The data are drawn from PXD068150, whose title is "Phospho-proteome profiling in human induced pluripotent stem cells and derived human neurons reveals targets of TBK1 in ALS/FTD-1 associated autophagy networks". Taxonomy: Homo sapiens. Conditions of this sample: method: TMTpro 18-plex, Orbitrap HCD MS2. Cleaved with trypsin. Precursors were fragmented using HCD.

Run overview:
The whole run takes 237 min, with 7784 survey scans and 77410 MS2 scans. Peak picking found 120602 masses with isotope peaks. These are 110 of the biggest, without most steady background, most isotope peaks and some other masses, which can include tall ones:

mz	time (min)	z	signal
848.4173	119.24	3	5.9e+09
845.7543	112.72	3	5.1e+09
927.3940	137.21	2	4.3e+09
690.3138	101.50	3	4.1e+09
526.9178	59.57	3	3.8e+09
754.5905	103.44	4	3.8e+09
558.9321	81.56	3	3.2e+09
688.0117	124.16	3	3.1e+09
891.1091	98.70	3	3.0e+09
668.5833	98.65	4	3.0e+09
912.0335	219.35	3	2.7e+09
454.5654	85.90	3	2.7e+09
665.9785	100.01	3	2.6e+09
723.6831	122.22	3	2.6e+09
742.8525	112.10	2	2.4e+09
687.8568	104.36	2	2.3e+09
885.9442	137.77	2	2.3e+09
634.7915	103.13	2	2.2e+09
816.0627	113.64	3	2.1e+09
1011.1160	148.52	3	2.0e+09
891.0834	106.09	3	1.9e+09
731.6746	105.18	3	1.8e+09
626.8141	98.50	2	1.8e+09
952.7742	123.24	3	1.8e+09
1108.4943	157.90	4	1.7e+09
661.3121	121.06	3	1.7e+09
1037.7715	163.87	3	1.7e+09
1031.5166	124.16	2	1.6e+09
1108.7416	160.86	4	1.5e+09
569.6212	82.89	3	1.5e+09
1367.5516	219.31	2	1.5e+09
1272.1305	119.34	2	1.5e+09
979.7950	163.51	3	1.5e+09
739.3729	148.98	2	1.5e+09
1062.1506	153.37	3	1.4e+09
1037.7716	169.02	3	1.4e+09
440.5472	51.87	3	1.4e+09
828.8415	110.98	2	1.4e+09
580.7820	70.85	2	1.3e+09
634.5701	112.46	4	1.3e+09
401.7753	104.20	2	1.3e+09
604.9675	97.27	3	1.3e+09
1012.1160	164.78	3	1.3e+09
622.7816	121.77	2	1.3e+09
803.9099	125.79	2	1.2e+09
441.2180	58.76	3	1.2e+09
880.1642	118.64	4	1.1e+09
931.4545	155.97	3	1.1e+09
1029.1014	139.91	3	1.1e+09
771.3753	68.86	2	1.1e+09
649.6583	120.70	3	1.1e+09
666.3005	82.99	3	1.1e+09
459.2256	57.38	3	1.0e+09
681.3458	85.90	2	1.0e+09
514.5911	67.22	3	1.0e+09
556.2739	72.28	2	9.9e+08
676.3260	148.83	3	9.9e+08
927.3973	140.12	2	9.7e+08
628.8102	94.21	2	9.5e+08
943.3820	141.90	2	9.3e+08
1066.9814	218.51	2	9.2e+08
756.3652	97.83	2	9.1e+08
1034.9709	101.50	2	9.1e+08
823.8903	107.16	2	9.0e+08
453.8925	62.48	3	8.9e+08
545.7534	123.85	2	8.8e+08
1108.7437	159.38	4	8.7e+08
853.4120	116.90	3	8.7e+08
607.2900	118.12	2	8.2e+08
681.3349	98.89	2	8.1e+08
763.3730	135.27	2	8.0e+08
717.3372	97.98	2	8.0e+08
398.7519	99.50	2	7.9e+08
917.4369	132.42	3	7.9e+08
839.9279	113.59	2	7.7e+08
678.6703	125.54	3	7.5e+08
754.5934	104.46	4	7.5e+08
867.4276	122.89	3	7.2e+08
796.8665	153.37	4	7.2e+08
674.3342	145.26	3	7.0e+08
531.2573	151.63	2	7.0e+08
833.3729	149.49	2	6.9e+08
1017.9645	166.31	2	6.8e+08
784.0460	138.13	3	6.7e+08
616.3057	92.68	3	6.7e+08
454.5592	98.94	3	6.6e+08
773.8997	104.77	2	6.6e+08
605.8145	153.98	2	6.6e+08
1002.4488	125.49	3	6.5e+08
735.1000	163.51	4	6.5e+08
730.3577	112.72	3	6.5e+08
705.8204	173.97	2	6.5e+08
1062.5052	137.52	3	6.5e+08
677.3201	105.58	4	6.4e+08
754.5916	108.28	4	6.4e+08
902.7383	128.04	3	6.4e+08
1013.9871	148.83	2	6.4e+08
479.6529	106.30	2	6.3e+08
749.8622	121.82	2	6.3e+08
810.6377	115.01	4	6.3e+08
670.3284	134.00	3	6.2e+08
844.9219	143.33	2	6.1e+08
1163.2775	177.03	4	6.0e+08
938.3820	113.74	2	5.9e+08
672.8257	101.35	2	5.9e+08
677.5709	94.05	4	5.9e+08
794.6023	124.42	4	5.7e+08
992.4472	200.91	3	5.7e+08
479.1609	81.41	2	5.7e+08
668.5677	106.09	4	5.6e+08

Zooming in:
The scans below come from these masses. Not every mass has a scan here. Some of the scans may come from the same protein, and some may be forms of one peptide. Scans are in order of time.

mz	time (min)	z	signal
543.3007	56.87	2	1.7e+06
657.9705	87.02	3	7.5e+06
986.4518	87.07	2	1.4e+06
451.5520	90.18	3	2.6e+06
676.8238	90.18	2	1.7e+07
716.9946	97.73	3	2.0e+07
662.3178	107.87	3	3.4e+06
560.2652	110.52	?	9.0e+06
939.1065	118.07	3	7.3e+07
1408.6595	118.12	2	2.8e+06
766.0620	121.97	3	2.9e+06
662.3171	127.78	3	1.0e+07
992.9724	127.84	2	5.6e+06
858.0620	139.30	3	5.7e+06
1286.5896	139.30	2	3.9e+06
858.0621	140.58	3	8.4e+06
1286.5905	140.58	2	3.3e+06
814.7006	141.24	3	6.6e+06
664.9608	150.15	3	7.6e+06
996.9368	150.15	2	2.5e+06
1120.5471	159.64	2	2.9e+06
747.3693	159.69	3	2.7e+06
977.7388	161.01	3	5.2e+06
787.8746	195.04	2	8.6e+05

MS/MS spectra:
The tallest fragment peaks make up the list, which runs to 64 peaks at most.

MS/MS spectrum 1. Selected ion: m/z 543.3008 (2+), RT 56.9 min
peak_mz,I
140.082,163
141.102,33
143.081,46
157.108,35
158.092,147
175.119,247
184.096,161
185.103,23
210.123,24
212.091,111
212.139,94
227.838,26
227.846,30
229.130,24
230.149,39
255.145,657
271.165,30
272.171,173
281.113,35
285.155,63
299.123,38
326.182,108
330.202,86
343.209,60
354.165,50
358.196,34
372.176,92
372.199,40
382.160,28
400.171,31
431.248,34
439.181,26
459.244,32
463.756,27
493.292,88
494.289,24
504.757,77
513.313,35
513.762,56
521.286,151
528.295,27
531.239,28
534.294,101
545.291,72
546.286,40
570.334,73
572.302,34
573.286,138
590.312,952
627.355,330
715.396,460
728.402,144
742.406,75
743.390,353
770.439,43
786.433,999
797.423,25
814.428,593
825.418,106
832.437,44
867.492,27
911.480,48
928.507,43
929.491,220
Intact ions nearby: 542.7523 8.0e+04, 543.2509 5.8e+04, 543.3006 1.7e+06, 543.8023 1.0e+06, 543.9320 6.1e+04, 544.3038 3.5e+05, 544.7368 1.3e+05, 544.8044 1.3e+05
Explained peaks:
m/z 175.119: y1 +R
m/z 272.171: y2 +P
m/z 343.209: y3 +A
m/z 493.292: b2 +[TMTpro]-ST
m/z 743.390: b4 +YS
m/z 814.428: b5 +A
m/z 911.480: b6 +P
m/z 157.108: y1-H2O
m/z 158.092: y1-NH3
m/z 255.145: y2-NH3
m/z 326.182: y3-NH3
m/z 715.396: a4
m/z 786.433: a5
m/z 534.294: p-H2O++
Rank 1: [TMTpro]-STYSAPR - 0.40; another sequence or form - 0.60
Protein: A disintegrin and metalloproteinase with thrombospondin motifs 9 (ADAMTS9, Q9P2N4), if the peptide is right

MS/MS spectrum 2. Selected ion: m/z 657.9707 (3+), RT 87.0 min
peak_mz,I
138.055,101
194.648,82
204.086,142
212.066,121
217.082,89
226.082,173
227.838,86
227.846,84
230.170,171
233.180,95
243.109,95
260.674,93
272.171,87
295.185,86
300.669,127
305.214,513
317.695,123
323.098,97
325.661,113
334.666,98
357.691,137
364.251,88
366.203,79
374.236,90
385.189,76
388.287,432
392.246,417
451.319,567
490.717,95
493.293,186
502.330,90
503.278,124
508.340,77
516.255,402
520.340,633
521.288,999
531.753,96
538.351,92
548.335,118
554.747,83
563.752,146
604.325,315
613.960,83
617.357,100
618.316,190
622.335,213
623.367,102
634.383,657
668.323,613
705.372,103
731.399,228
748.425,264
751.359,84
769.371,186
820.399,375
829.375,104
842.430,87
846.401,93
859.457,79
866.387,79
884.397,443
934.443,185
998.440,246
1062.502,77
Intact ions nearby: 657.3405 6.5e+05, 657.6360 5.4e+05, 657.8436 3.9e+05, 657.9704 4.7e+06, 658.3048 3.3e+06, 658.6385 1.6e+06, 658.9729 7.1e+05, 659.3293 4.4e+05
Explained peaks:
m/z 451.319: y1 +K[TMTpro]
m/z 618.316: y2 +S[Phospho]
m/z 846.401: y4 +NN
m/z 392.246: b1 +[TMTpro]-S
m/z 521.288: b2 +E
m/z 668.323: b3 +M[Oxidation]
m/z 769.371: b4 +T
m/z 884.397: b5 +D
m/z 998.440: b6 +N
m/z 520.340: y2-H3PO4
m/z 260.674: y2-H3PO4++
m/z 634.383: y3-H3PO4
m/z 317.695: y3-H3PO4++
m/z 748.425: y4-H3PO4
m/z 829.375: y4-NH3
m/z 503.278: b2-H2O
m/z 604.325: b3-CH4SO
m/z 705.372: b4-CH4SO
m/z 751.359: b4-H2O
m/z 820.399: b5-CH4SO
m/z 866.387: b5-H2O
m/z 934.443: b6-CH4SO
m/z 1062.502: b7-CH4SO
m/z 364.251: a1
m/z 493.293: a2
m/z 217.082: int TD
m/z 243.109: int NQ
m/z 305.214: whole tag
Rank 1: [TMTpro]-SEM[Oxidation]TDNQNNS[Phospho]K[TMTpro] - 0.99
Protein: Centromere protein F (CENPF, P49454)

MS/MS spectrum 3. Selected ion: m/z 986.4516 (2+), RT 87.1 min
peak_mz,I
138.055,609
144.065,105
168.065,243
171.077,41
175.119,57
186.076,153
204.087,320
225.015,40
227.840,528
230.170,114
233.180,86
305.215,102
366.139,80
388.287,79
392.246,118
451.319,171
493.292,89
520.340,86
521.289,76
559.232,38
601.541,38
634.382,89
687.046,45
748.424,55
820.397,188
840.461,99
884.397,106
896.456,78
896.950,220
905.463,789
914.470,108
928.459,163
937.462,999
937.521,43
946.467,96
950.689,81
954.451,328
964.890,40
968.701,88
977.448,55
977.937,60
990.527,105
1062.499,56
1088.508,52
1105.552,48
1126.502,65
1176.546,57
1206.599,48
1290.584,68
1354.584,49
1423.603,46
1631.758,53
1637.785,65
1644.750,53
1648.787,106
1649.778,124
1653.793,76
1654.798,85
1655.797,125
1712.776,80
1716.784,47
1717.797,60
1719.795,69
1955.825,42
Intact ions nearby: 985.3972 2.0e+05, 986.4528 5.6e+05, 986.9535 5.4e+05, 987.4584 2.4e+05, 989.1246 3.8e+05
Same neutral mass as scan 2, in a different charge state and at about the same time. The peaks in common include scan 2's b1, b2, b5 and y1.
Explained peaks:
m/z 451.319: y1 +K[TMTpro]
m/z 1088.508: y6
m/z 392.246: b1 +[TMTpro]-S
m/z 521.289: b2 +E
m/z 884.397: b5 +M[Oxidation]TD
m/z 1126.502: b7 +NQ
m/z 1354.584: b9 +NN
m/z 520.340: y2-H3PO4
m/z 634.382: y3-H3PO4
m/z 748.424: y4-H3PO4
m/z 990.527: y6-H3PO4
m/z 1105.552: y7-H3PO4
m/z 1206.599: y8-H3PO4
m/z 820.397: b5-CH4SO
m/z 1062.499: b7-CH4SO
m/z 1176.546: b8-CH4SO
m/z 1290.584: b9-CH4SO
m/z 1423.603: b10-H3PO4
m/z 493.292: a2
m/z 937.462: p-H3PO4++
m/z 954.451: p-CH4SO++
m/z 977.448: p-H2O++
m/z 977.937: p-NH3++
m/z 305.215: whole tag
Rank 1: [TMTpro]-SEM[Oxidation]TDNQNNS[Phospho]K[TMTpro] - 0.99
Protein: Centromere protein F (CENPF, P49454)

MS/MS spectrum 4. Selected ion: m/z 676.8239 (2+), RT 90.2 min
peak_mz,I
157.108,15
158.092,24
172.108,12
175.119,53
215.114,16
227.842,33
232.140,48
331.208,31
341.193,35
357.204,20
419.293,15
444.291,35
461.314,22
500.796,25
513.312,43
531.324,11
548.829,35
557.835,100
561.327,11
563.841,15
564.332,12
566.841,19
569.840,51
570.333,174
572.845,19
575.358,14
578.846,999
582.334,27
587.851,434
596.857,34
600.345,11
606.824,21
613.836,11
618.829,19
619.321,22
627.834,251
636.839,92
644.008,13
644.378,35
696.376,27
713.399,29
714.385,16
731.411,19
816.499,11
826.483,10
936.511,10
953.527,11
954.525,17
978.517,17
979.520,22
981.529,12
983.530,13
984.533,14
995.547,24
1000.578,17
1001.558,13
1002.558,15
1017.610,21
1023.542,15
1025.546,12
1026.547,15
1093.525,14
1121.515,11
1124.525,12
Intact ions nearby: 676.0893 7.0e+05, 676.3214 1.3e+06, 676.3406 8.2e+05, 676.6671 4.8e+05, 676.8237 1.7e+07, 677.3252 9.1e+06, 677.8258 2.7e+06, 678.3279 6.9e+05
Explained peaks:
m/z 175.119: y1 +R
m/z 232.140: y2 +G
m/z 331.208: y3 +V
m/z 444.291: y4 +I
m/z 461.314: b1 +[TMTpro]-R
m/z 575.358: b2 +N
m/z 1121.515: b6
m/z 157.108: y1-H2O
m/z 158.092: y1-NH3
m/z 215.114: y2-NH3
m/z 513.312: y5-H3PO4
m/z 644.378: b3-H3PO4
m/z 627.834: p-H3PO4++
Rank 1: [TMTpro]-RNS[Phospho]S[Phospho]IVGR - 0.99
Protein: Dedicator of cytokinesis protein 7 (DOCK7, Q96N67)

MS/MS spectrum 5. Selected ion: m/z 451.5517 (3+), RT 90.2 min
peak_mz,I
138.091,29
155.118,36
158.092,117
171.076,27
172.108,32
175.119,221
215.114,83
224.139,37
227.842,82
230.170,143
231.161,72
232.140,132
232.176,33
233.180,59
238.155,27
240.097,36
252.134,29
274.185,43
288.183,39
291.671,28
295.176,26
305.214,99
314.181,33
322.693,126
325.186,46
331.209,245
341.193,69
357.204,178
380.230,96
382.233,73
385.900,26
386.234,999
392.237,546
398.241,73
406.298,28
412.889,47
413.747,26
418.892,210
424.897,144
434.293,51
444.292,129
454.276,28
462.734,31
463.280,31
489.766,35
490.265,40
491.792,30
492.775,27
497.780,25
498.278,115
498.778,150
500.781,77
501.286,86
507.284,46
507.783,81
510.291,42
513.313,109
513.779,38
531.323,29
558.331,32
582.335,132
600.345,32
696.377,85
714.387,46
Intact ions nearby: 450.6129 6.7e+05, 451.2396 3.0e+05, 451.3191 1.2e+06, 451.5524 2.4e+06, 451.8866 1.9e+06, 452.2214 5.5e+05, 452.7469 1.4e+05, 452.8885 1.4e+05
Same neutral mass as scan 4, in a different charge state and at about the same time. Shared peaks include that scan's y1, y2, y3 and y4.
Explained peaks:
m/z 175.119: y1 +R
m/z 232.140: y2 +G
m/z 331.209: y3 +V
m/z 444.292: y4 +I
m/z 231.161: b1++ +[TMTpro]-R
m/z 288.183: b2++ +N
m/z 158.092: y1-NH3
m/z 215.114: y2-NH3
m/z 314.181: y3-NH3
m/z 513.313: y5-H3PO4
m/z 558.331: b2-NH3
m/z 322.693: b3-H3PO4++
m/z 462.734: b5-H3PO4++
m/z 418.892: p-H3PO4+++
m/z 305.214: whole tag
Rank 1: [TMTpro]-RNS[Phospho]S[Phospho]IVGR - 0.99
Protein: Dedicator of cytokinesis protein 7 (DOCK7, Q96N67)

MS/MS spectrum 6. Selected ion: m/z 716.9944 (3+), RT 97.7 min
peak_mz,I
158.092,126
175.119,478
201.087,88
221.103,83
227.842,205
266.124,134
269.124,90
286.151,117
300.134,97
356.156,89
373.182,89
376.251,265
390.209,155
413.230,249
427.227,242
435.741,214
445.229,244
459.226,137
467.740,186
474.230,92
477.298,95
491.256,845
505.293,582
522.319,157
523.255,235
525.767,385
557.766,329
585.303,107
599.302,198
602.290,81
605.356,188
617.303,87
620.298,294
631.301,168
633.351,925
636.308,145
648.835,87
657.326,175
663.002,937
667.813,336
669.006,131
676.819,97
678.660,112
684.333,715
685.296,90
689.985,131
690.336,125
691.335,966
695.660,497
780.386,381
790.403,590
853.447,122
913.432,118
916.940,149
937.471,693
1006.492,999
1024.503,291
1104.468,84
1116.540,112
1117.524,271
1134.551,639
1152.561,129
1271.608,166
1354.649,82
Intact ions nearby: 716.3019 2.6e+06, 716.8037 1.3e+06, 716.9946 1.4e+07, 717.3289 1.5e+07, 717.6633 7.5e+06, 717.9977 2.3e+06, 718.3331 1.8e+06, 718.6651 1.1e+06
Explained peaks:
m/z 175.119: y1 +R
m/z 390.209: y3 +SQ
m/z 491.256: y4 +T
m/z 620.298: y5 +E
m/z 691.335: y6 +A
m/z 790.403: y7 +V
m/z 937.471: y8 +F
m/z 1104.468: y9 +S[Phospho]
m/z 685.296: y11++ +HQ
m/z 376.251: b1 +[TMTpro]-A
m/z 505.293: b2 +E
m/z 633.351: b3 +Q
m/z 780.386: b4 +M[Oxidation]
m/z 459.226: b5++ +H
m/z 523.255: b6++ +Q
m/z 158.092: y1-NH3
m/z 286.151: y2-NH3
m/z 373.182: y3-NH3
m/z 474.230: y4-NH3
m/z 602.290: y5-H2O
m/z 1006.492: y9-H3PO4
m/z 1134.551: y10-H3PO4
m/z 1271.608: y11-H3PO4
m/z 636.308: y11-H3PO4++
m/z 853.447: b5-CH4SO
m/z 557.766: b7-H3PO4++
m/z 631.301: b8-H3PO4++
m/z 477.298: a2
m/z 605.356: a3
m/z 684.333: p-H3PO4+++
m/z 695.660: p-CH4SO+++
m/z 201.087: int AE
m/z 266.124: int HQ
Rank 1: [TMTpro]-AEQM[Oxidation]HQS[Phospho]FVAETSQR - 0.99
Protein: Centromere protein F (CENPF, P49454)

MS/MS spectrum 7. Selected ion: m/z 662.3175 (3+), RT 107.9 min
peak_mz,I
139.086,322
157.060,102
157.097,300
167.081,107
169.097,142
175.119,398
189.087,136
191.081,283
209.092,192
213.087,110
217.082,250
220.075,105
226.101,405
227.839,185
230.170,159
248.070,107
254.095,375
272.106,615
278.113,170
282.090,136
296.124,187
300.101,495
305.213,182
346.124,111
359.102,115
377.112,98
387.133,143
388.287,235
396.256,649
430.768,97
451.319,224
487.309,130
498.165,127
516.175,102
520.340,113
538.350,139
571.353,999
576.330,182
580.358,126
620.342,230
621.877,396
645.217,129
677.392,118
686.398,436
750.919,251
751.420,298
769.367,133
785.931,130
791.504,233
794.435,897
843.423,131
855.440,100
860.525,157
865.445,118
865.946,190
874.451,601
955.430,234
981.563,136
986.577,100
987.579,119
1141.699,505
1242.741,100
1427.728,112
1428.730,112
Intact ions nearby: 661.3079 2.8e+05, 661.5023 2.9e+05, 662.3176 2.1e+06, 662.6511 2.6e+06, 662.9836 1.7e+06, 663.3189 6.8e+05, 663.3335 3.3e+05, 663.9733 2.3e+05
Explained peaks:
m/z 175.119: y1 +R
m/z 791.504: y4 +PSK[TMTpro]
m/z 396.256: y4++
m/z 620.342: y8++
m/z 843.423: y12++
m/z 300.101: b2 +[Acetyl]-PC[Carbamidomethyl]
m/z 387.133: b3 +S
m/z 516.175: b4 +E
m/z 645.217: b5 +E
m/z 860.525: y5-H3PO4
m/z 430.768: y5-H3PO4++
m/z 487.309: y6-H3PO4++
m/z 1141.699: y8-H3PO4
m/z 571.353: y8-H3PO4++
m/z 1242.741: y9-H3PO4
m/z 621.877: y9-H3PO4++
m/z 686.398: y10-H3PO4++
m/z 750.919: y11-H3PO4++
m/z 794.435: y12-H3PO4++
m/z 874.451: y13-H3PO4++
m/z 282.090: b2-H2O
m/z 498.165: b4-H2O
m/z 272.106: a2
m/z 169.097: int PA
m/z 189.087: int SE-CO
m/z 217.082: int SE
m/z 220.075: int C[Carbamidomethyl]S-CO
m/z 248.070: int C[Carbamidomethyl]S
m/z 346.124: int SEE
m/z 359.102: int C[Carbamidomethyl]SE-H2O
m/z 377.112: int C[Carbamidomethyl]SE
m/z 520.340: int SK[TMTpro]
m/z 305.213: whole tag
m/z 751.420: y11-H3PO4++ 13C
Rank 1: [Acetyl]-PC[Carbamidomethyl]SEETPAIS[Phospho]PSK[TMTpro]R - 0.99
Protein: Isoform 2 of Deoxyuridine 5'-triphosphate nucleotidohydrolase, mitochondrial (DUT, P33316-2)

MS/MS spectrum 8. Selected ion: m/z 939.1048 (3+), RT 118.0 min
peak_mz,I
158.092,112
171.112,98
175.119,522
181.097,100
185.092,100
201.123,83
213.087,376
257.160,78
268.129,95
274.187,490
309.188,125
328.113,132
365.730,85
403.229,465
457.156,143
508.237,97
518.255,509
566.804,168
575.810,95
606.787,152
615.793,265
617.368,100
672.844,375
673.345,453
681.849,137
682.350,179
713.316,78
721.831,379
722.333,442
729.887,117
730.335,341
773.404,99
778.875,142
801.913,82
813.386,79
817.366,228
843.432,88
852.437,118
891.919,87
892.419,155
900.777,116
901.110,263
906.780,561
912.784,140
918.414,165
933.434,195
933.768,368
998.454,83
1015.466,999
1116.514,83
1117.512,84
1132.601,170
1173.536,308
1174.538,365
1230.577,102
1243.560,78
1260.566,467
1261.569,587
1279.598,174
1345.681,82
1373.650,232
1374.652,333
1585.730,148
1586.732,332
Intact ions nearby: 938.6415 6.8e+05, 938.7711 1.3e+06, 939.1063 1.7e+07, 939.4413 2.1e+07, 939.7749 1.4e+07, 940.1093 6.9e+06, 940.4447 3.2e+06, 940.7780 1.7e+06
Explained peaks:
m/z 175.119: y1 +R
m/z 274.187: y2 +V
m/z 403.229: y3 +E
m/z 518.255: y4 +D
m/z 730.335: y6 +PD
m/z 817.366: y7 +S
m/z 918.414: y8 +T
m/z 1015.466: y9 +P
m/z 508.237: y9++
m/z 1116.514: y10 +T
m/z 1173.536: y11 +G
m/z 1260.566: y12 +S
m/z 1373.650: y13 +I
m/z 1585.730: y15 +PD
m/z 1230.577: b8
m/z 615.793: b8++
m/z 721.831: b10++ +PD
m/z 158.092: y1-NH3
m/z 257.160: y2-NH3
m/z 617.368: b3-H3PO4
m/z 309.188: b3-H3PO4++
m/z 365.730: b4-H3PO4++
m/z 1132.601: b8-H3PO4
m/z 566.804: b8-H3PO4++
m/z 606.787: b8-H2O++
m/z 672.844: b10-H3PO4++
m/z 891.919: b14-H2O++
m/z 892.419: b14-NH3++
m/z 933.434: p-NH3+++
m/z 185.092: int SP
m/z 201.123: int LS
m/z 213.087: int PD
m/z 328.113: int PDD
m/z 457.156: int PDDE
m/z 673.345: b10-H3PO4++ 13C
m/z 722.333: b10++ 13C
m/z 933.768: p-NH3+++ 13C
m/z 1117.512: y10 13C
m/z 1174.538: y11 13C
m/z 1261.569: y12 13C
m/z 1374.652: y13 13C
Rank 1: [TMTpro]-SRS[Phospho]LSNSNPDISGTPTSPDDEVR - 0.55; [TMTpro]-S[Phospho]RSLSNSNPDISGTPTSPDDEVR - 0.45
The fragments leave the site open.
Protein: Dedicator of cytokinesis protein 7 (DOCK7, Q96N67)

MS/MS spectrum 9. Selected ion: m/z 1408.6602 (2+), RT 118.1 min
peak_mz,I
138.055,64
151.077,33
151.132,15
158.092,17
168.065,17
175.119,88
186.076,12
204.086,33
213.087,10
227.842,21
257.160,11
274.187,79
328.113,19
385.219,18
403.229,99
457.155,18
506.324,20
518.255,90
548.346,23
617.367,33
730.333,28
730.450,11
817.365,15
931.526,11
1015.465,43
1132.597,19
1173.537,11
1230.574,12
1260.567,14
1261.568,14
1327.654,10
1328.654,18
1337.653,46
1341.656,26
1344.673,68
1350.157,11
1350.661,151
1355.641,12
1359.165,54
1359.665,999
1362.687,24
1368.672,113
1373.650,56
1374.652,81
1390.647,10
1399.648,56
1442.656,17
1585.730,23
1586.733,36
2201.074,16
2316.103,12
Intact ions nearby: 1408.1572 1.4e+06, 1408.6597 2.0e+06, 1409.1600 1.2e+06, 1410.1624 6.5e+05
Explained peaks:
m/z 175.119: y1 +R
m/z 274.187: y2 +V
m/z 403.229: y3 +E
m/z 518.255: y4 +D
m/z 730.333: y6 +PD
m/z 817.365: y7 +S
m/z 1015.465: y9 +PT
m/z 1173.537: y11 +GT
m/z 1260.567: y12 +S
m/z 1373.650: y13 +I
m/z 1585.730: y15 +PD
m/z 548.346: b2 +[TMTpro]-SR
m/z 1230.574: b8
m/z 1442.656: b10 +PD
m/z 158.092: y1-NH3
m/z 257.160: y2-NH3
m/z 385.219: y3-H2O
m/z 1355.641: y13-H2O
m/z 617.367: b3-H3PO4
m/z 730.450: b4-H3PO4
m/z 931.526: b6-H3PO4
m/z 1132.597: b8-H3PO4
m/z 1344.673: b10-H3PO4
m/z 1359.165: p-H3PO4++
m/z 1399.648: p-NH3++
m/z 328.113: int PDD
m/z 457.155: int PDDE
m/z 1261.568: y12 13C
m/z 1359.665: p-H3PO4++ 13C
m/z 1374.652: y13 13C
m/z 1586.733: y15 13C
Rank 1: [TMTpro]-SRS[Phospho]LSNSNPDISGTPTSPDDEVR isolated at M+1 - 0.85; [TMTpro]-SRSLS[Phospho]NSNPDISGTPTSPDDEVR isolated at M+1 - 0.05
The fragments leave the site open.
Protein: Dedicator of cytokinesis protein 7 (DOCK7, Q96N67)

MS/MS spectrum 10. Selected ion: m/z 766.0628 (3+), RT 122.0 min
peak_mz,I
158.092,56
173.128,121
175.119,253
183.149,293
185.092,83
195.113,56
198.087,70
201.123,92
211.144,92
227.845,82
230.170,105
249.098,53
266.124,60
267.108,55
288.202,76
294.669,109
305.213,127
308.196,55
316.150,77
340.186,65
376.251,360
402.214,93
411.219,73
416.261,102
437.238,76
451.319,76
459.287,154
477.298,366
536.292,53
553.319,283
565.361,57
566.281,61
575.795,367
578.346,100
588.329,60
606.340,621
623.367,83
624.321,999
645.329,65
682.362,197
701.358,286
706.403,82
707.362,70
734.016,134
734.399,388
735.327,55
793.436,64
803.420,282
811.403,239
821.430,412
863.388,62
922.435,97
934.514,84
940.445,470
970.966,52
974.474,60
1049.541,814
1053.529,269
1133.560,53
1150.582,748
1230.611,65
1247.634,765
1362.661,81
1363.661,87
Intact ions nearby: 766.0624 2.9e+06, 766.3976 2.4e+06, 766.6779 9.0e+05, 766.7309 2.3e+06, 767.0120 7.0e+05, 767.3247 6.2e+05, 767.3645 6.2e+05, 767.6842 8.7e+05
Explained peaks:
m/z 175.119: y1 +R
m/z 288.202: y2 +L
m/z 416.261: y3 +Q
m/z 553.319: y4 +H
m/z 682.362: y5 +E
m/z 811.403: y6 +E
m/z 940.445: y7 +E
m/z 1053.529: y8 +I
m/z 1150.582: y9 +P
m/z 575.795: y9++
m/z 1247.634: y10 +P
m/z 624.321: y10++
m/z 1362.661: y11 +D
m/z 376.251: b1 +[TMTpro]-A
m/z 477.298: b2 +T
m/z 606.340: b3 +E
m/z 734.399: b4 +Q
m/z 821.430: b5 +S
m/z 934.514: b6 +L
m/z 1049.541: b7 +D
m/z 158.092: y1-NH3
m/z 536.292: y4-NH3
m/z 922.435: y7-H2O
m/z 1133.560: y9-NH3
m/z 1230.611: y10-NH3
m/z 459.287: b2-H2O
m/z 588.329: b3-H2O
m/z 803.420: b5-H2O
m/z 578.346: a3
m/z 706.403: a4
m/z 793.436: a5
m/z 173.128: int SL-CO
m/z 183.149: int PI-CO
m/z 195.113: int PP
m/z 201.123: int SL
m/z 211.144: int PI
m/z 249.098: int EH-H2O
m/z 266.124: int HQ
m/z 267.108: int EH
m/z 308.196: int PPI
m/z 316.150: int SLD
m/z 340.186: int PIE
m/z 437.238: int PPIE
m/z 566.281: int PPIEE
m/z 735.327: int PIEEEH
m/z 305.213: whole tag
m/z 1363.661: y11 13C
Rank 1: [TMTpro]-ATEQSLDPPIEEEHQLR - 0.99
Protein: Centromere protein F (CENPF, P49454)

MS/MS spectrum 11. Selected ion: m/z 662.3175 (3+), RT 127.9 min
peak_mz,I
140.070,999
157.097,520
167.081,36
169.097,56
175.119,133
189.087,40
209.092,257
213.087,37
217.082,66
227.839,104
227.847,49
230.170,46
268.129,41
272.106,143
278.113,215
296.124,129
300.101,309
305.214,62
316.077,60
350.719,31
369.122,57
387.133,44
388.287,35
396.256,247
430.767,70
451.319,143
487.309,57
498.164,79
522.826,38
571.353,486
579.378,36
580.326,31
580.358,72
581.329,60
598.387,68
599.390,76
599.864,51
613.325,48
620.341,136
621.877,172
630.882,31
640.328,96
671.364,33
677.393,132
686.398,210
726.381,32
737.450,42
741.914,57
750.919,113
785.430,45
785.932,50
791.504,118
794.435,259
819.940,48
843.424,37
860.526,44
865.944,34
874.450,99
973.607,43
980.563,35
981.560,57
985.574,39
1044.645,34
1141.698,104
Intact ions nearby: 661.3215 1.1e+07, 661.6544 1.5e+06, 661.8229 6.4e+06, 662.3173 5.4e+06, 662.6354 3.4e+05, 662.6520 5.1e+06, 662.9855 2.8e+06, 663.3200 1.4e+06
Same precursor as scan 7, but 20 min later. Recurring here: scan 7's b2, b3, y1, y4, y4++, y8++ and y12++.
Explained peaks:
m/z 175.119: y1 +R
m/z 791.504: y4 +PSK[TMTpro]
m/z 396.256: y4++
m/z 620.341: y8++
m/z 843.424: y12++
m/z 140.070: b1 +[Acetyl]-P
m/z 300.101: b2 +C[Carbamidomethyl]
m/z 387.133: b3 +S
m/z 860.526: y5-H3PO4
m/z 430.767: y5-H3PO4++
m/z 973.607: y6-H3PO4
m/z 487.309: y6-H3PO4++
m/z 1044.645: y7-H3PO4
m/z 522.826: y7-H3PO4++
m/z 1141.698: y8-H3PO4
m/z 571.353: y8-H3PO4++
m/z 621.877: y9-H3PO4++
m/z 686.398: y10-H3PO4++
m/z 726.381: y10-H2O++
m/z 750.919: y11-H3PO4++
m/z 794.435: y12-H3PO4++
m/z 874.450: y13-H3PO4++
m/z 369.122: b3-H2O
m/z 498.164: b4-H2O
m/z 272.106: a2
m/z 169.097: int PA
m/z 189.087: int SE-CO
m/z 217.082: int SE
m/z 305.214: whole tag
Rank 1: [Acetyl]-PC[Carbamidomethyl]SEETPAIS[Phospho]PSK[TMTpro]R - 0.99
Protein: Isoform 2 of Deoxyuridine 5'-triphosphate nucleotidohydrolase, mitochondrial (DUT, P33316-2)

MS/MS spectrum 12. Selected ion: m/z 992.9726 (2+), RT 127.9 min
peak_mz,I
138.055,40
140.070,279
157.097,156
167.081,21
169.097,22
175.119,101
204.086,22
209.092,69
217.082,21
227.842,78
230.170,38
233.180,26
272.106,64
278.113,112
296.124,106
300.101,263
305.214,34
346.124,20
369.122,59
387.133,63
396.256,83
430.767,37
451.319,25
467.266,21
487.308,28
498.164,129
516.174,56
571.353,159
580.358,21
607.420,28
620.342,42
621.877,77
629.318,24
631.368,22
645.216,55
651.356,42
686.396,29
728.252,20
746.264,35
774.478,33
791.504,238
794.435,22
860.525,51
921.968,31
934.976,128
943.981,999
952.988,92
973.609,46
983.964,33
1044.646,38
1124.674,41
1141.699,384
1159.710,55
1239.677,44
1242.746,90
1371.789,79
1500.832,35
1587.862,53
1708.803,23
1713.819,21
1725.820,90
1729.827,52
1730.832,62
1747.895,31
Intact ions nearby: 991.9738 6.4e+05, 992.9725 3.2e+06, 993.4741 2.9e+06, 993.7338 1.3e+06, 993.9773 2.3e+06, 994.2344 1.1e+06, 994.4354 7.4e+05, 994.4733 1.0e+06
The same neutral mass as scan 7, at another charge, but 20 min later. Shared peaks include that scan's b2, b3, b4, b5, y1, y4 and y8++.
Explained peaks:
m/z 175.119: y1 +R
m/z 607.420: y2 +K[TMTpro]
m/z 791.504: y4 +PS
m/z 1239.677: y8
m/z 620.342: y8++
m/z 140.070: b1 +[Acetyl]-P
m/z 300.101: b2 +C[Carbamidomethyl]
m/z 387.133: b3 +S
m/z 516.174: b4 +E
m/z 645.216: b5 +E
m/z 746.264: b6 +T
m/z 774.478: y4-NH3
m/z 860.525: y5-H3PO4
m/z 973.609: y6-H3PO4
m/z 1044.646: y7-H3PO4
m/z 1141.699: y8-H3PO4
m/z 571.353: y8-H3PO4++
m/z 1242.746: y9-H3PO4
m/z 621.877: y9-H3PO4++
m/z 1371.789: y10-H3PO4
m/z 686.396: y10-H3PO4++
m/z 1500.832: y11-H3PO4
m/z 1587.862: y12-H3PO4
m/z 794.435: y12-H3PO4++
m/z 1747.895: y13-H3PO4
m/z 369.122: b3-H2O
m/z 498.164: b4-H2O
m/z 728.252: b6-H2O
m/z 272.106: a2
m/z 943.981: p-H3PO4++
m/z 983.964: p-H2O++
m/z 169.097: int PA
m/z 217.082: int SE
m/z 346.124: int SEE
m/z 305.214: whole tag
Rank 1: [Acetyl]-PC[Carbamidomethyl]SEETPAIS[Phospho]PSK[TMTpro]R - 0.99
Protein: Isoform 2 of Deoxyuridine 5'-triphosphate nucleotidohydrolase, mitochondrial (DUT, P33316-2)

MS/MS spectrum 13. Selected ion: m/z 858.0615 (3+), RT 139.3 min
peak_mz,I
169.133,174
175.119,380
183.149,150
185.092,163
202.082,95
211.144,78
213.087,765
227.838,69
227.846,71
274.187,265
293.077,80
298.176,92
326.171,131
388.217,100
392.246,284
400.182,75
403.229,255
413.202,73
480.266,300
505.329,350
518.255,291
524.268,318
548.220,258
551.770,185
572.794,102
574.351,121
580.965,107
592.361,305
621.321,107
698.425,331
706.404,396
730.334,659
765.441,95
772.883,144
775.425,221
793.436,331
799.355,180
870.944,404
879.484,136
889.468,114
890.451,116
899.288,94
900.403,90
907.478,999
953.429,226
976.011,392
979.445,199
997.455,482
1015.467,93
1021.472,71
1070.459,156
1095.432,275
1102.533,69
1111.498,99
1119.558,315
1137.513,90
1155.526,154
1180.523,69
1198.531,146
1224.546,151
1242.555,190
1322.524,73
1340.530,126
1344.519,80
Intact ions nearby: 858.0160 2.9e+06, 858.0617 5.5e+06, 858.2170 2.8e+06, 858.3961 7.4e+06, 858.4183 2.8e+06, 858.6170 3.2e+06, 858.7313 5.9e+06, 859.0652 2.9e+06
Explained peaks:
m/z 175.119: y1 +R
m/z 274.187: y2 +V
m/z 403.229: y3 +E
m/z 518.255: y4 +D
m/z 730.334: y6 +PD
m/z 1095.432: y9 +PTS[Phospho]
m/z 548.220: y9++
m/z 1340.530: y12 +SGT
m/z 392.246: b1 +[TMTpro]-S
m/z 505.329: b2 +L
m/z 592.361: b3 +S
m/z 706.404: b4 +N
m/z 793.436: b5 +S
m/z 907.478: b6 +N
m/z 1119.558: b8 +PD
m/z 799.355: y7-H3PO4
m/z 400.182: y7-H3PO4++
m/z 900.403: y8-H3PO4
m/z 997.455: y9-H3PO4
m/z 1155.526: y11-H3PO4
m/z 1242.555: y12-H3PO4
m/z 1322.524: y12-H2O
m/z 574.351: b3-H2O
m/z 775.425: b5-H2O
m/z 889.468: b6-H2O
m/z 890.451: b6-NH3
m/z 1102.533: b8-NH3
m/z 765.441: a5
m/z 879.484: a6
m/z 185.092: int PD-CO
m/z 202.082: int SN
m/z 213.087: int PD
m/z 326.171: int PDI
m/z 413.202: int PDIS
Rank 1: [TMTpro]-SLSNSNPDISGTPTS[Phospho]PDDEVR - 0.99
Protein: Dedicator of cytokinesis protein 7 (DOCK7, Q96N67)

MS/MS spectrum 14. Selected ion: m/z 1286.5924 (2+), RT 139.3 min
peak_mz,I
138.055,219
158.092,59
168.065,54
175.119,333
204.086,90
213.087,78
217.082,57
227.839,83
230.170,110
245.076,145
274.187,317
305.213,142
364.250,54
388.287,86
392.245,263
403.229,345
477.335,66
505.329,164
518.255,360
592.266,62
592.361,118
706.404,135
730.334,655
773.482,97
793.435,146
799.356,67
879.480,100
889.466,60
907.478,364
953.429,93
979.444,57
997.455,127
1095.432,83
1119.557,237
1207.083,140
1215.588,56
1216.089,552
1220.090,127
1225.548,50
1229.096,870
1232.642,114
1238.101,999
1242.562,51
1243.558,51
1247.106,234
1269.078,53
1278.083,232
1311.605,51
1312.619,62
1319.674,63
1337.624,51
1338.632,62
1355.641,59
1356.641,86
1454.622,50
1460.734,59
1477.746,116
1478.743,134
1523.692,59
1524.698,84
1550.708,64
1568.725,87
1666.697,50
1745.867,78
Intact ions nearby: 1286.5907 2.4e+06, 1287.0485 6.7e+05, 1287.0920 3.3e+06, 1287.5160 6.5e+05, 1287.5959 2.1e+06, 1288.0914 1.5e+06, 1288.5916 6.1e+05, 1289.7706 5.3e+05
Same neutral mass as scan 13, at another charge and at about the same time. Shared peaks include that scan's b6, b8, y1, y2, y3, y4, y6 and y9.
Explained peaks:
m/z 175.119: y1 +R
m/z 274.187: y2 +V
m/z 403.229: y3 +E
m/z 518.255: y4 +D
m/z 730.334: y6 +PD
m/z 1095.432: y9 +PTS[Phospho]
m/z 392.245: b1 +[TMTpro]-S
m/z 505.329: b2 +L
m/z 592.361: b3 +S
m/z 706.404: b4 +N
m/z 793.435: b5 +S
m/z 907.478: b6 +N
m/z 1119.557: b8 +PD
m/z 1232.642: b9 +I
m/z 1319.674: b10 +S
m/z 1477.746: b12 +GT
m/z 158.092: y1-NH3
m/z 799.356: y7-H3PO4
m/z 997.455: y9-H3PO4
m/z 1242.562: y12-H3PO4
m/z 1355.641: y13-H3PO4
m/z 889.466: b6-H2O
m/z 364.250: a1
m/z 477.335: a2
m/z 879.480: a6
m/z 1278.083: p-NH3++
m/z 213.087: int PD
m/z 217.082: int DE-CO
m/z 245.076: int DE
m/z 305.213: whole tag
m/z 1243.558: y12-H3PO4 13C
m/z 1356.641: y13-H3PO4 13C
m/z 1478.743: b12 13C
Rank 1: [TMTpro]-SLSNSNPDISGTPTS[Phospho]PDDEVR - 0.99
Protein: Dedicator of cytokinesis protein 7 (DOCK7, Q96N67)

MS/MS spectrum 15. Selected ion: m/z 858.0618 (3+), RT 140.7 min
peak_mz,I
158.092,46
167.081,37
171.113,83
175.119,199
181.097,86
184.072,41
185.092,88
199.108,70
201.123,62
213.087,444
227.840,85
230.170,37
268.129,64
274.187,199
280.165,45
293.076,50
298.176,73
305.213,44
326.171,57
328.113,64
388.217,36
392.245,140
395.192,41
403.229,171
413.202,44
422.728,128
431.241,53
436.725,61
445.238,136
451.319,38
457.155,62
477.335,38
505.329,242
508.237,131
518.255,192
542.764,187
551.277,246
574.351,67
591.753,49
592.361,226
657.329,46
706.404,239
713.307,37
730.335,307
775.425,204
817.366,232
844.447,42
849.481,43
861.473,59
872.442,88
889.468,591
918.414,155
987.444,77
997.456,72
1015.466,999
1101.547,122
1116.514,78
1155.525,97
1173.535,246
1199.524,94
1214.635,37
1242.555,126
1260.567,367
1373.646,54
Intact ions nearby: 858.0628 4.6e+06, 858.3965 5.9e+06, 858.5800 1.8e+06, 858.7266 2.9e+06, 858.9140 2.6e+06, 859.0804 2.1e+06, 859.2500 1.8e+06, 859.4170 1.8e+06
The same precursor as scan 13. A modification may sit on another residue here, which would move the fragments between the two sites. Recurring here: that scan's b2, b3, b4, y1, y2, y3, y4 and y6.
Explained peaks:
m/z 175.119: y1 +R
m/z 274.187: y2 +V
m/z 403.229: y3 +E
m/z 518.255: y4 +D
m/z 730.335: y6 +PD
m/z 817.366: y7 +S
m/z 918.414: y8 +T
m/z 1015.466: y9 +P
m/z 508.237: y9++
m/z 1116.514: y10 +T
m/z 1173.535: y11 +G
m/z 1260.567: y12 +S
m/z 1373.646: y13 +I
m/z 392.245: b1 +[TMTpro]-S
m/z 505.329: b2 +L
m/z 592.361: b3 +S
m/z 706.404: b4 +N
m/z 987.444: b6 +S[Phospho]N
m/z 1199.524: b8 +PD
m/z 158.092: y1-NH3
m/z 713.307: y6-NH3
m/z 997.456: y9-H2O
m/z 1155.525: y11-H2O
m/z 1242.555: y12-H2O
m/z 574.351: b3-H2O
m/z 775.425: b5-H3PO4
m/z 889.468: b6-H3PO4
m/z 1101.547: b8-H3PO4
m/z 1214.635: b9-H3PO4
m/z 477.335: a2
m/z 167.081: int SP-H2O
m/z 171.113: int TP-CO
m/z 181.097: int TP-H2O
m/z 185.092: int SP
m/z 199.108: int TP
m/z 201.123: int LS
m/z 213.087: int PD
m/z 326.171: int PDI
m/z 328.113: int PDD
m/z 413.202: int PDIS
m/z 457.155: int PDDE
m/z 305.213: whole tag
Rank 1: [TMTpro]-SLSNS[Phospho]NPDISGTPTSPDDEVR - 0.99
Protein: Dedicator of cytokinesis protein 7 (DOCK7, Q96N67)

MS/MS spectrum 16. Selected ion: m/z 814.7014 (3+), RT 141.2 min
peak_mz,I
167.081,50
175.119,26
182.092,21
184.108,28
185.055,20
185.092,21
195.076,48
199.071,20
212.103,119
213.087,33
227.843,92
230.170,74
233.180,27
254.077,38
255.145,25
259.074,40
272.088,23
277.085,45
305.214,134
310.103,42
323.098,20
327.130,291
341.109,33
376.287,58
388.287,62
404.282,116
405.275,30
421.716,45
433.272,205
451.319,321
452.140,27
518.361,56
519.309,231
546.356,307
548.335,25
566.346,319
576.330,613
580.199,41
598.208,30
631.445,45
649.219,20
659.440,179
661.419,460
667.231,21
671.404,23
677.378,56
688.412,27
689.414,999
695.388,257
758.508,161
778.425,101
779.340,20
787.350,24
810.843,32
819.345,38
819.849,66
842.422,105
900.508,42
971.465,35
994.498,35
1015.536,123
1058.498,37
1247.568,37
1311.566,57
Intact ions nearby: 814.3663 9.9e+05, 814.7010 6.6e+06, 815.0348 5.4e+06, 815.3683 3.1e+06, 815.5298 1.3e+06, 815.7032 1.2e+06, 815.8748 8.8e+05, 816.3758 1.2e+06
Explained peaks:
m/z 451.319: y1 +K[TMTpro]
m/z 566.346: y2 +D
m/z 695.388: y3 +E
m/z 842.422: y4 +M[Oxidation]
m/z 421.716: y4++
m/z 971.465: y5 +E
m/z 1058.498: y6 +S
m/z 404.282: b1 +[TMTpro]-V
m/z 519.309: b2 +D
m/z 576.330: b3 +G
m/z 689.414: b4 +I
m/z 900.508: b6 +PN
m/z 1015.536: b7 +D
m/z 677.378: y3-H2O
m/z 778.425: y4-CH4SO
m/z 994.498: y6-CH4SO
m/z 671.404: b4-H2O
m/z 376.287: a1
m/z 548.335: a3
m/z 661.419: a4
m/z 184.108: int PN-CO
m/z 212.103: int PN
m/z 259.074: int EM[Oxidation]-H2O
m/z 277.085: int EM[Oxidation]
m/z 327.130: int PND
m/z 305.214: whole tag
Rank 1: [TMTpro]-VDGIPNDSS[Phospho]DSEM[Oxidation]EDK[TMTpro] - 0.50; [TMTpro]-VDGIPNDS[Phospho]SDSEM[Oxidation]EDK[TMTpro] - 0.45
The fragments leave the site open.
Protein: 3'-5' RNA helicase YTHDC2 (YTHDC2, Q9H6S0)

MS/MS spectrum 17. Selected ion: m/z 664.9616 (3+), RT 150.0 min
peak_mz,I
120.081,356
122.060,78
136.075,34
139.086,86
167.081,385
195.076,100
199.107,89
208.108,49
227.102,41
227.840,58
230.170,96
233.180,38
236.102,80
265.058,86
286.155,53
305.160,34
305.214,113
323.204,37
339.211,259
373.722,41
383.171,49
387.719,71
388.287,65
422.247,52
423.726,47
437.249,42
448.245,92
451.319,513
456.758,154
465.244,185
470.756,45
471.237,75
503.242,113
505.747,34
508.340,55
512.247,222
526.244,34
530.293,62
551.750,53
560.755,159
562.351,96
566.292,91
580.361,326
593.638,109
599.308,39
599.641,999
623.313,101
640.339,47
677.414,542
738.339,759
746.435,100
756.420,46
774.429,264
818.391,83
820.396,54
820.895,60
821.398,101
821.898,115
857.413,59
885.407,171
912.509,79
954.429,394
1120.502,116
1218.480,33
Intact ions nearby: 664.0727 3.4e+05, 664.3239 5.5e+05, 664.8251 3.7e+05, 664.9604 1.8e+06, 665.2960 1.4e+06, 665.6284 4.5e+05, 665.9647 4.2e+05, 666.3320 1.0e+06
Explained peaks:
m/z 451.319: y1 +K[TMTpro]
m/z 580.361: y2 +E
m/z 677.414: y3 +P
m/z 339.211: y3++
m/z 471.237: y5++ +PS[Phospho]
m/z 465.244: b1 +[TMTpro]-C[Carbamidomethyl]
m/z 566.292: b2 +T
m/z 623.313: b3 +G
m/z 738.339: b4 +D
m/z 885.407: b5 +F
m/z 562.351: y2-H2O
m/z 746.435: y4-H3PO4
m/z 373.722: y4-H3PO4++
m/z 422.247: y5-H3PO4++
m/z 505.747: y6-H3PO4++
m/z 954.429: b6-H3PO4
m/z 1218.480: b8-H3PO4
m/z 437.249: a1
m/z 857.413: a5
m/z 199.107: int PE-CO
m/z 227.102: int PE
m/z 265.058: int S[Phospho]P
m/z 120.081: imm F
m/z 305.214: whole tag
Rank 1: [TMTpro]-C[Carbamidomethyl]TGDFS[Phospho]PS[Phospho]PEK[TMTpro] - 0.99
Protein: Protein TASOR 2 (TASOR2, Q5VWN6)

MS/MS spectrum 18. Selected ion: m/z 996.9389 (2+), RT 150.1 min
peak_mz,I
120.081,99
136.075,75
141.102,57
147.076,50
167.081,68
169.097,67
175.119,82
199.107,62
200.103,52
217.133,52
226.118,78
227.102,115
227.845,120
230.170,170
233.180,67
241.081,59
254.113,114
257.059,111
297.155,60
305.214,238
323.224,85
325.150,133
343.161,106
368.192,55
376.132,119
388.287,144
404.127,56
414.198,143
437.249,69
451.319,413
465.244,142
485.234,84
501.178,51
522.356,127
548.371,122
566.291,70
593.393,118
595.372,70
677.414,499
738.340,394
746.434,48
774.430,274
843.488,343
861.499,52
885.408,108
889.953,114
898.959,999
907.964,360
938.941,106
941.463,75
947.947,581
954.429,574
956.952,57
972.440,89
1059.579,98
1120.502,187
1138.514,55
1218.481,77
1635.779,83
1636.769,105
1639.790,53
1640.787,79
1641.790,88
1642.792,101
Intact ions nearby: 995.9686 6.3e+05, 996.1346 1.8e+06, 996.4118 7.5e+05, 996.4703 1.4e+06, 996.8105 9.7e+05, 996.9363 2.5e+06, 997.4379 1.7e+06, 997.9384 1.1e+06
The same neutral mass as scan 17, at another charge and at about the same time. Shared peaks include scan 17's b1, b2, b4, b5, y1 and y3.
Explained peaks:
m/z 451.319: y1 +K[TMTpro]
m/z 677.414: y3 +PE
m/z 941.463: y5 +PS[Phospho]
m/z 465.244: b1 +[TMTpro]-C[Carbamidomethyl]
m/z 566.291: b2 +T
m/z 738.340: b4 +GD
m/z 885.408: b5 +F
m/z 746.434: y4-H3PO4
m/z 843.488: y5-H3PO4
m/z 954.429: b6-H3PO4
m/z 1218.481: b8-H3PO4
m/z 437.249: a1
m/z 947.947: p-H3PO4++
m/z 120.081: imm F
m/z 305.214: whole tag
Rank 1: [TMTpro]-C[Carbamidomethyl]TGDFS[Phospho]PS[Phospho]PEK[TMTpro] - 0.99
Protein: Protein TASOR 2 (TASOR2, Q5VWN6)

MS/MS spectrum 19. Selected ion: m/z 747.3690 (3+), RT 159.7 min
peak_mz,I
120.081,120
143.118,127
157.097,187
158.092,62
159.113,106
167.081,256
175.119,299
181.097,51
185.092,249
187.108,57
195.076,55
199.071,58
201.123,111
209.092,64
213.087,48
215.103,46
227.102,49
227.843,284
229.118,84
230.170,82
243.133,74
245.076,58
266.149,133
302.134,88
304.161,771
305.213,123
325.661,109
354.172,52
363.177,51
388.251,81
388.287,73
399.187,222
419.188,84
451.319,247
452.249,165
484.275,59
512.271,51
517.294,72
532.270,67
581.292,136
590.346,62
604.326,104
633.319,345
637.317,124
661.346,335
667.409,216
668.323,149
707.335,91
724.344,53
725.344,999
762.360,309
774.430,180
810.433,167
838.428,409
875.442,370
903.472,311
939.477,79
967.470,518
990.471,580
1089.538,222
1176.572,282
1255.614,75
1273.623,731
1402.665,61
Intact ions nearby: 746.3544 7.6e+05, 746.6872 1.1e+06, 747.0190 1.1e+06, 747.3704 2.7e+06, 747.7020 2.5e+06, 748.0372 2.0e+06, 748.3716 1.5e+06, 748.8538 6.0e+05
Explained peaks:
m/z 175.119: y1 +R
m/z 304.161: y2 +E
m/z 419.188: y3 +D
m/z 532.270: y4 +L
m/z 633.319: y5 +T
m/z 762.360: y6 +E
m/z 875.442: y7 +L
m/z 990.471: y8 +D
m/z 1089.538: y9 +V
m/z 1176.572: y10 +S
m/z 1273.623: y11 +P
m/z 637.317: y11++
m/z 1402.665: y12 +E
m/z 452.249: b1 +[TMTpro]-M[Oxidation]
m/z 581.292: b2 +E
m/z 668.323: b3 +S
m/z 725.344: b4 +G
m/z 838.428: b5 +I
m/z 967.470: b6 +E
m/z 158.092: y1-NH3
m/z 1255.614: y11-H2O
m/z 517.294: b2-CH4SO
m/z 604.326: b3-CH4SO
m/z 661.346: b4-CH4SO
m/z 707.335: b4-H2O
m/z 774.430: b5-CH4SO
m/z 903.472: b6-CH4SO
m/z 810.433: a5
m/z 939.477: a6
m/z 157.097: int PS-CO
m/z 159.113: int SV-CO
m/z 167.081: int PS-H2O
m/z 185.092: int PS
m/z 187.108: int SV
m/z 201.123: int DL-CO
m/z 209.092: int EP-H2O
m/z 215.103: int VD
m/z 227.102: int EP
m/z 229.118: int DL
m/z 243.133: int IE
m/z 245.076: int DE
m/z 302.134: int SVD
m/z 399.187: int PSVD
m/z 512.271: int PSVDL
m/z 305.213: whole tag
Rank 1: [TMTpro]-M[Oxidation]ESGIEPSVDLETLDER - 0.99
Protein: Glucose-induced degradation protein 8 homolog (GID8, Q9NWU2)

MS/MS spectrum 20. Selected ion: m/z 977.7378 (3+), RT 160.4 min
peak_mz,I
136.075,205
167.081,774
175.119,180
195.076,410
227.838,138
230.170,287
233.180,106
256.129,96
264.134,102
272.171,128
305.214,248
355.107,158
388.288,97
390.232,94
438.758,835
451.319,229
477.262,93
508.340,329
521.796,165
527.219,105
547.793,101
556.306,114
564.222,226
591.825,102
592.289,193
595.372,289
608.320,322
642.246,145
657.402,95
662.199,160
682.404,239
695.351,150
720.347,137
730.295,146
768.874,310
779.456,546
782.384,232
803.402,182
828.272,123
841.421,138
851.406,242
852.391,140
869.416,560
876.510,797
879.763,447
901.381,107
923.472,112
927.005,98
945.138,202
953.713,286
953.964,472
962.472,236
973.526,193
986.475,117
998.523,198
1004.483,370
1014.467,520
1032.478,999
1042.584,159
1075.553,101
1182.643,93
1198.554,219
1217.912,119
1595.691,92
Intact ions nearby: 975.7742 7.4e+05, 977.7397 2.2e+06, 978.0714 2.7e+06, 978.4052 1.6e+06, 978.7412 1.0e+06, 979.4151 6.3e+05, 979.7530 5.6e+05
Explained peaks:
m/z 451.319: y1 +K[TMTpro]
m/z 508.340: y2 +G
m/z 595.372: y3 +S
m/z 682.404: y4 +S
m/z 779.456: y5 +P
m/z 390.232: y5++
m/z 876.510: y6 +P
m/z 438.758: y6++
m/z 608.320: b3 +[TMTpro]-STD
m/z 695.351: b4 +S
m/z 782.384: b5 +S
m/z 869.416: b6 +S
m/z 1032.478: b7 +Y
m/z 1042.584: y8-H3PO4
m/z 521.796: y8-H3PO4++
m/z 901.381: y14-H3PO4++
m/z 851.406: b6-H2O
m/z 1014.467: b7-H2O
m/z 1198.554: b9-H3PO4
m/z 841.421: a6
m/z 1004.483: a7
m/z 136.075: imm Y
m/z 305.214: whole tag
Rank 1: [TMTpro]-STDSSSYPS[Phospho]PC[Carbamidomethyl]AS[Phospho]PS[Phospho]PPSSGK[TMTpro] - 0.98
Protein: 3'-5' RNA helicase YTHDC2 (YTHDC2, Q9H6S0)

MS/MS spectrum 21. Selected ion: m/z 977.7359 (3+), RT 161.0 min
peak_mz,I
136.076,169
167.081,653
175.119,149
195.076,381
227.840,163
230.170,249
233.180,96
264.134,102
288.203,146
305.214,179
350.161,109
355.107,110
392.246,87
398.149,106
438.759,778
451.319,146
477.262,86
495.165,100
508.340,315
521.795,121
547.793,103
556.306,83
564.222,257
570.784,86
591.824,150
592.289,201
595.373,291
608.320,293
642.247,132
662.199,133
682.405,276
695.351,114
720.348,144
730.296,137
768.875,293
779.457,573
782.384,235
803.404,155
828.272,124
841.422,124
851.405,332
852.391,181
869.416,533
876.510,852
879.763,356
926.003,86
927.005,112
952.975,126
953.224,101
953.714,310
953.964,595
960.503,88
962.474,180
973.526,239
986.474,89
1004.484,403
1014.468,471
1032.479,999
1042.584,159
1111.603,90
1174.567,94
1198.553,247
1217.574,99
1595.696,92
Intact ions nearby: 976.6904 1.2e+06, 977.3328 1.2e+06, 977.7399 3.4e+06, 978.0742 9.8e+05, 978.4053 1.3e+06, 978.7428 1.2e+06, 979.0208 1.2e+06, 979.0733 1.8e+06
Same precursor as scan 20. Shared peaks include scan 20's b7, y1, y2, y3, y4, y5, y6 and y6++.
Explained peaks:
m/z 451.319: y1 +K[TMTpro]
m/z 508.340: y2 +G
m/z 595.373: y3 +S
m/z 682.405: y4 +S
m/z 779.457: y5 +P
m/z 876.510: y6 +P
m/z 438.759: y6++
m/z 570.784: y8++ +PS[Phospho]
m/z 392.246: b1 +[TMTpro]-S
m/z 608.320: b3 +TD
m/z 695.351: b4 +S
m/z 782.384: b5 +S
m/z 869.416: b6 +S
m/z 1032.479: b7 +Y
m/z 1042.584: y8-H3PO4
m/z 521.795: y8-H3PO4++
m/z 851.405: b6-H2O
m/z 1014.468: b7-H2O
m/z 1198.553: b9-H3PO4
m/z 841.422: a6
m/z 1004.484: a7
m/z 136.076: imm Y
m/z 305.214: whole tag
Rank 1: [TMTpro]-STDSSSYPS[Phospho]PC[Carbamidomethyl]AS[Phospho]PS[Phospho]PPSSGK[TMTpro] - 0.98
Protein: 3'-5' RNA helicase YTHDC2 (YTHDC2, Q9H6S0)

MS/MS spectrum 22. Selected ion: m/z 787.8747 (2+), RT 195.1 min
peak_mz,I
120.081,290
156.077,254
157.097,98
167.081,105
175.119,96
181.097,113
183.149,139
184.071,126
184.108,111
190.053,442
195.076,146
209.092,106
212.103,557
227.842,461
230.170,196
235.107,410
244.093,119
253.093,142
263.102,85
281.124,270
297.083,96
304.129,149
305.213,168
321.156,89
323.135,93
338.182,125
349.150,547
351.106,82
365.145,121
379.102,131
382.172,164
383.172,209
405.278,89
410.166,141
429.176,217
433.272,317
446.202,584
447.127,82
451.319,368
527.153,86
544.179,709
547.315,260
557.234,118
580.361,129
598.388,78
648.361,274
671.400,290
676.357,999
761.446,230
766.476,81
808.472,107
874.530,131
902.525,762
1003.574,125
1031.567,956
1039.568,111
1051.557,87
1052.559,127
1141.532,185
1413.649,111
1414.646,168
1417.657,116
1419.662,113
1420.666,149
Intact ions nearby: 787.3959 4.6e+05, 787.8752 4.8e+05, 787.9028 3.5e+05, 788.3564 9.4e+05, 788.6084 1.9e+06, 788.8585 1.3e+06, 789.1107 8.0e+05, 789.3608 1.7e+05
Explained peaks:
m/z 447.127: y3 +NS[Phospho]F
m/z 544.179: y4 +P
m/z 433.272: b1 +[TMTpro]-Q
m/z 547.315: b2 +N
m/z 676.357: b3 +E
m/z 902.525: b5 +LL
m/z 1031.567: b6 +E
m/z 235.107: y2-H3PO4
m/z 349.150: y3-H3PO4
m/z 446.202: y4-H3PO4
m/z 527.153: y4-NH3
m/z 405.278: a1
m/z 648.361: a3
m/z 874.530: a5
m/z 1003.574: a6
m/z 184.108: int PN-CO
m/z 212.103: int PN
m/z 244.093: int NE
m/z 379.102: int PNS[Phospho]
m/z 120.081: imm F
m/z 305.213: whole tag
Rank 1: [TMTpro]-QNELLEPNS[Phospho]F - 0.99
Protein: ETS-related transcription factor Elf-1 (ELF1, P32519)

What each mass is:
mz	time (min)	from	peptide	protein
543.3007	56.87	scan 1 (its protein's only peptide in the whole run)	[TMTpro]-STYSAPR (only a guess)	ADAMTS9, if the peptide is right (rests on one peptide)
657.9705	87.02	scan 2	[TMTpro]-SEM[Oxidation]TDNQNNS[Phospho]K[TMTpro]	CENPF
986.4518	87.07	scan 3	[TMTpro]-SEM[Oxidation]TDNQNNS[Phospho]K[TMTpro]	CENPF
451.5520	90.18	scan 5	[TMTpro]-RNS[Phospho]S[Phospho]IVGR	DOCK7
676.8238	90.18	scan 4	[TMTpro]-RNS[Phospho]S[Phospho]IVGR	DOCK7
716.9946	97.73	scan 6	[TMTpro]-AEQM[Oxidation]HQS[Phospho]FVAETSQR	CENPF
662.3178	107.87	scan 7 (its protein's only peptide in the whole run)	[Acetyl]-PC[Carbamidomethyl]SEETPAIS[Phospho]PSK[TMTpro]R	DUT (rests on one peptide)
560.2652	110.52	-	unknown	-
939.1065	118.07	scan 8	[TMTpro]-SRS[Phospho]LSNSNPDISGTPTSPDDEVR (site uncertain)	DOCK7
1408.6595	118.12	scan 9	[TMTpro]-SRS[Phospho]LSNSNPDISGTPTSPDDEVR isolated at M+1 (site uncertain)	DOCK7
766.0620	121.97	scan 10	[TMTpro]-ATEQSLDPPIEEEHQLR	CENPF
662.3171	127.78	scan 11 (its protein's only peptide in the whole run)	[Acetyl]-PC[Carbamidomethyl]SEETPAIS[Phospho]PSK[TMTpro]R	DUT (rests on one peptide)
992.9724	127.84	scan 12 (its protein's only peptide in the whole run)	[Acetyl]-PC[Carbamidomethyl]SEETPAIS[Phospho]PSK[TMTpro]R	DUT (rests on one peptide)
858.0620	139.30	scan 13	[TMTpro]-SLSNSNPDISGTPTS[Phospho]PDDEVR	DOCK7
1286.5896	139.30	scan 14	[TMTpro]-SLSNSNPDISGTPTS[Phospho]PDDEVR	DOCK7
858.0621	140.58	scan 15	[TMTpro]-SLSNS[Phospho]NPDISGTPTSPDDEVR	DOCK7
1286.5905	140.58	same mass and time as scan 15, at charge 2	[TMTpro]-SLSNS[Phospho]NPDISGTPTSPDDEVR	DOCK7
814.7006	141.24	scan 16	[TMTpro]-VDGIPNDSS[Phospho]DSEM[Oxidation]EDK[TMTpro] (site uncertain)	YTHDC2
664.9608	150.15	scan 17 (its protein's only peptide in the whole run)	[TMTpro]-C[Carbamidomethyl]TGDFS[Phospho]PS[Phospho]PEK[TMTpro]	TASOR2 (rests on one peptide)
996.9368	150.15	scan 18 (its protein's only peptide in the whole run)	[TMTpro]-C[Carbamidomethyl]TGDFS[Phospho]PS[Phospho]PEK[TMTpro]	TASOR2 (rests on one peptide)
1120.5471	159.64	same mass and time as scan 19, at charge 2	[TMTpro]-M[Oxidation]ESGIEPSVDLETLDER	GID8
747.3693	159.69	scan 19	[TMTpro]-M[Oxidation]ESGIEPSVDLETLDER	GID8
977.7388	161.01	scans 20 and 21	[TMTpro]-STDSSSYPS[Phospho]PC[Carbamidomethyl]AS[Phospho]PS[Phospho]PPSSGK[TMTpro]	YTHDC2
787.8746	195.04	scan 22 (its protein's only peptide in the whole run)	[TMTpro]-QNELLEPNS[Phospho]F	ELF1 (rests on one peptide)

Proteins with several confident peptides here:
- Scans 2, 3, 6 and 10: 3 peptides of Centromere protein F (CENPF, P49454). These scans cover residues 870-884, 1112-1122 and 2284-2300 of its 3114 residues.
- Scans 4, 5, 8, 9, 13, 14 and 15: 3 peptides of Dedicator of cytokinesis protein 7 (DOCK7, Q96N67). These scans cover residues 437-444 and 894-916 of its 2140 residues.
- Scans 16, 20 and 21: 2 peptides of 3'-5' RNA helicase YTHDC2 (YTHDC2, Q9H6S0). These scans cover residues 1082-1097 and 1255-1275 of its 1430 residues.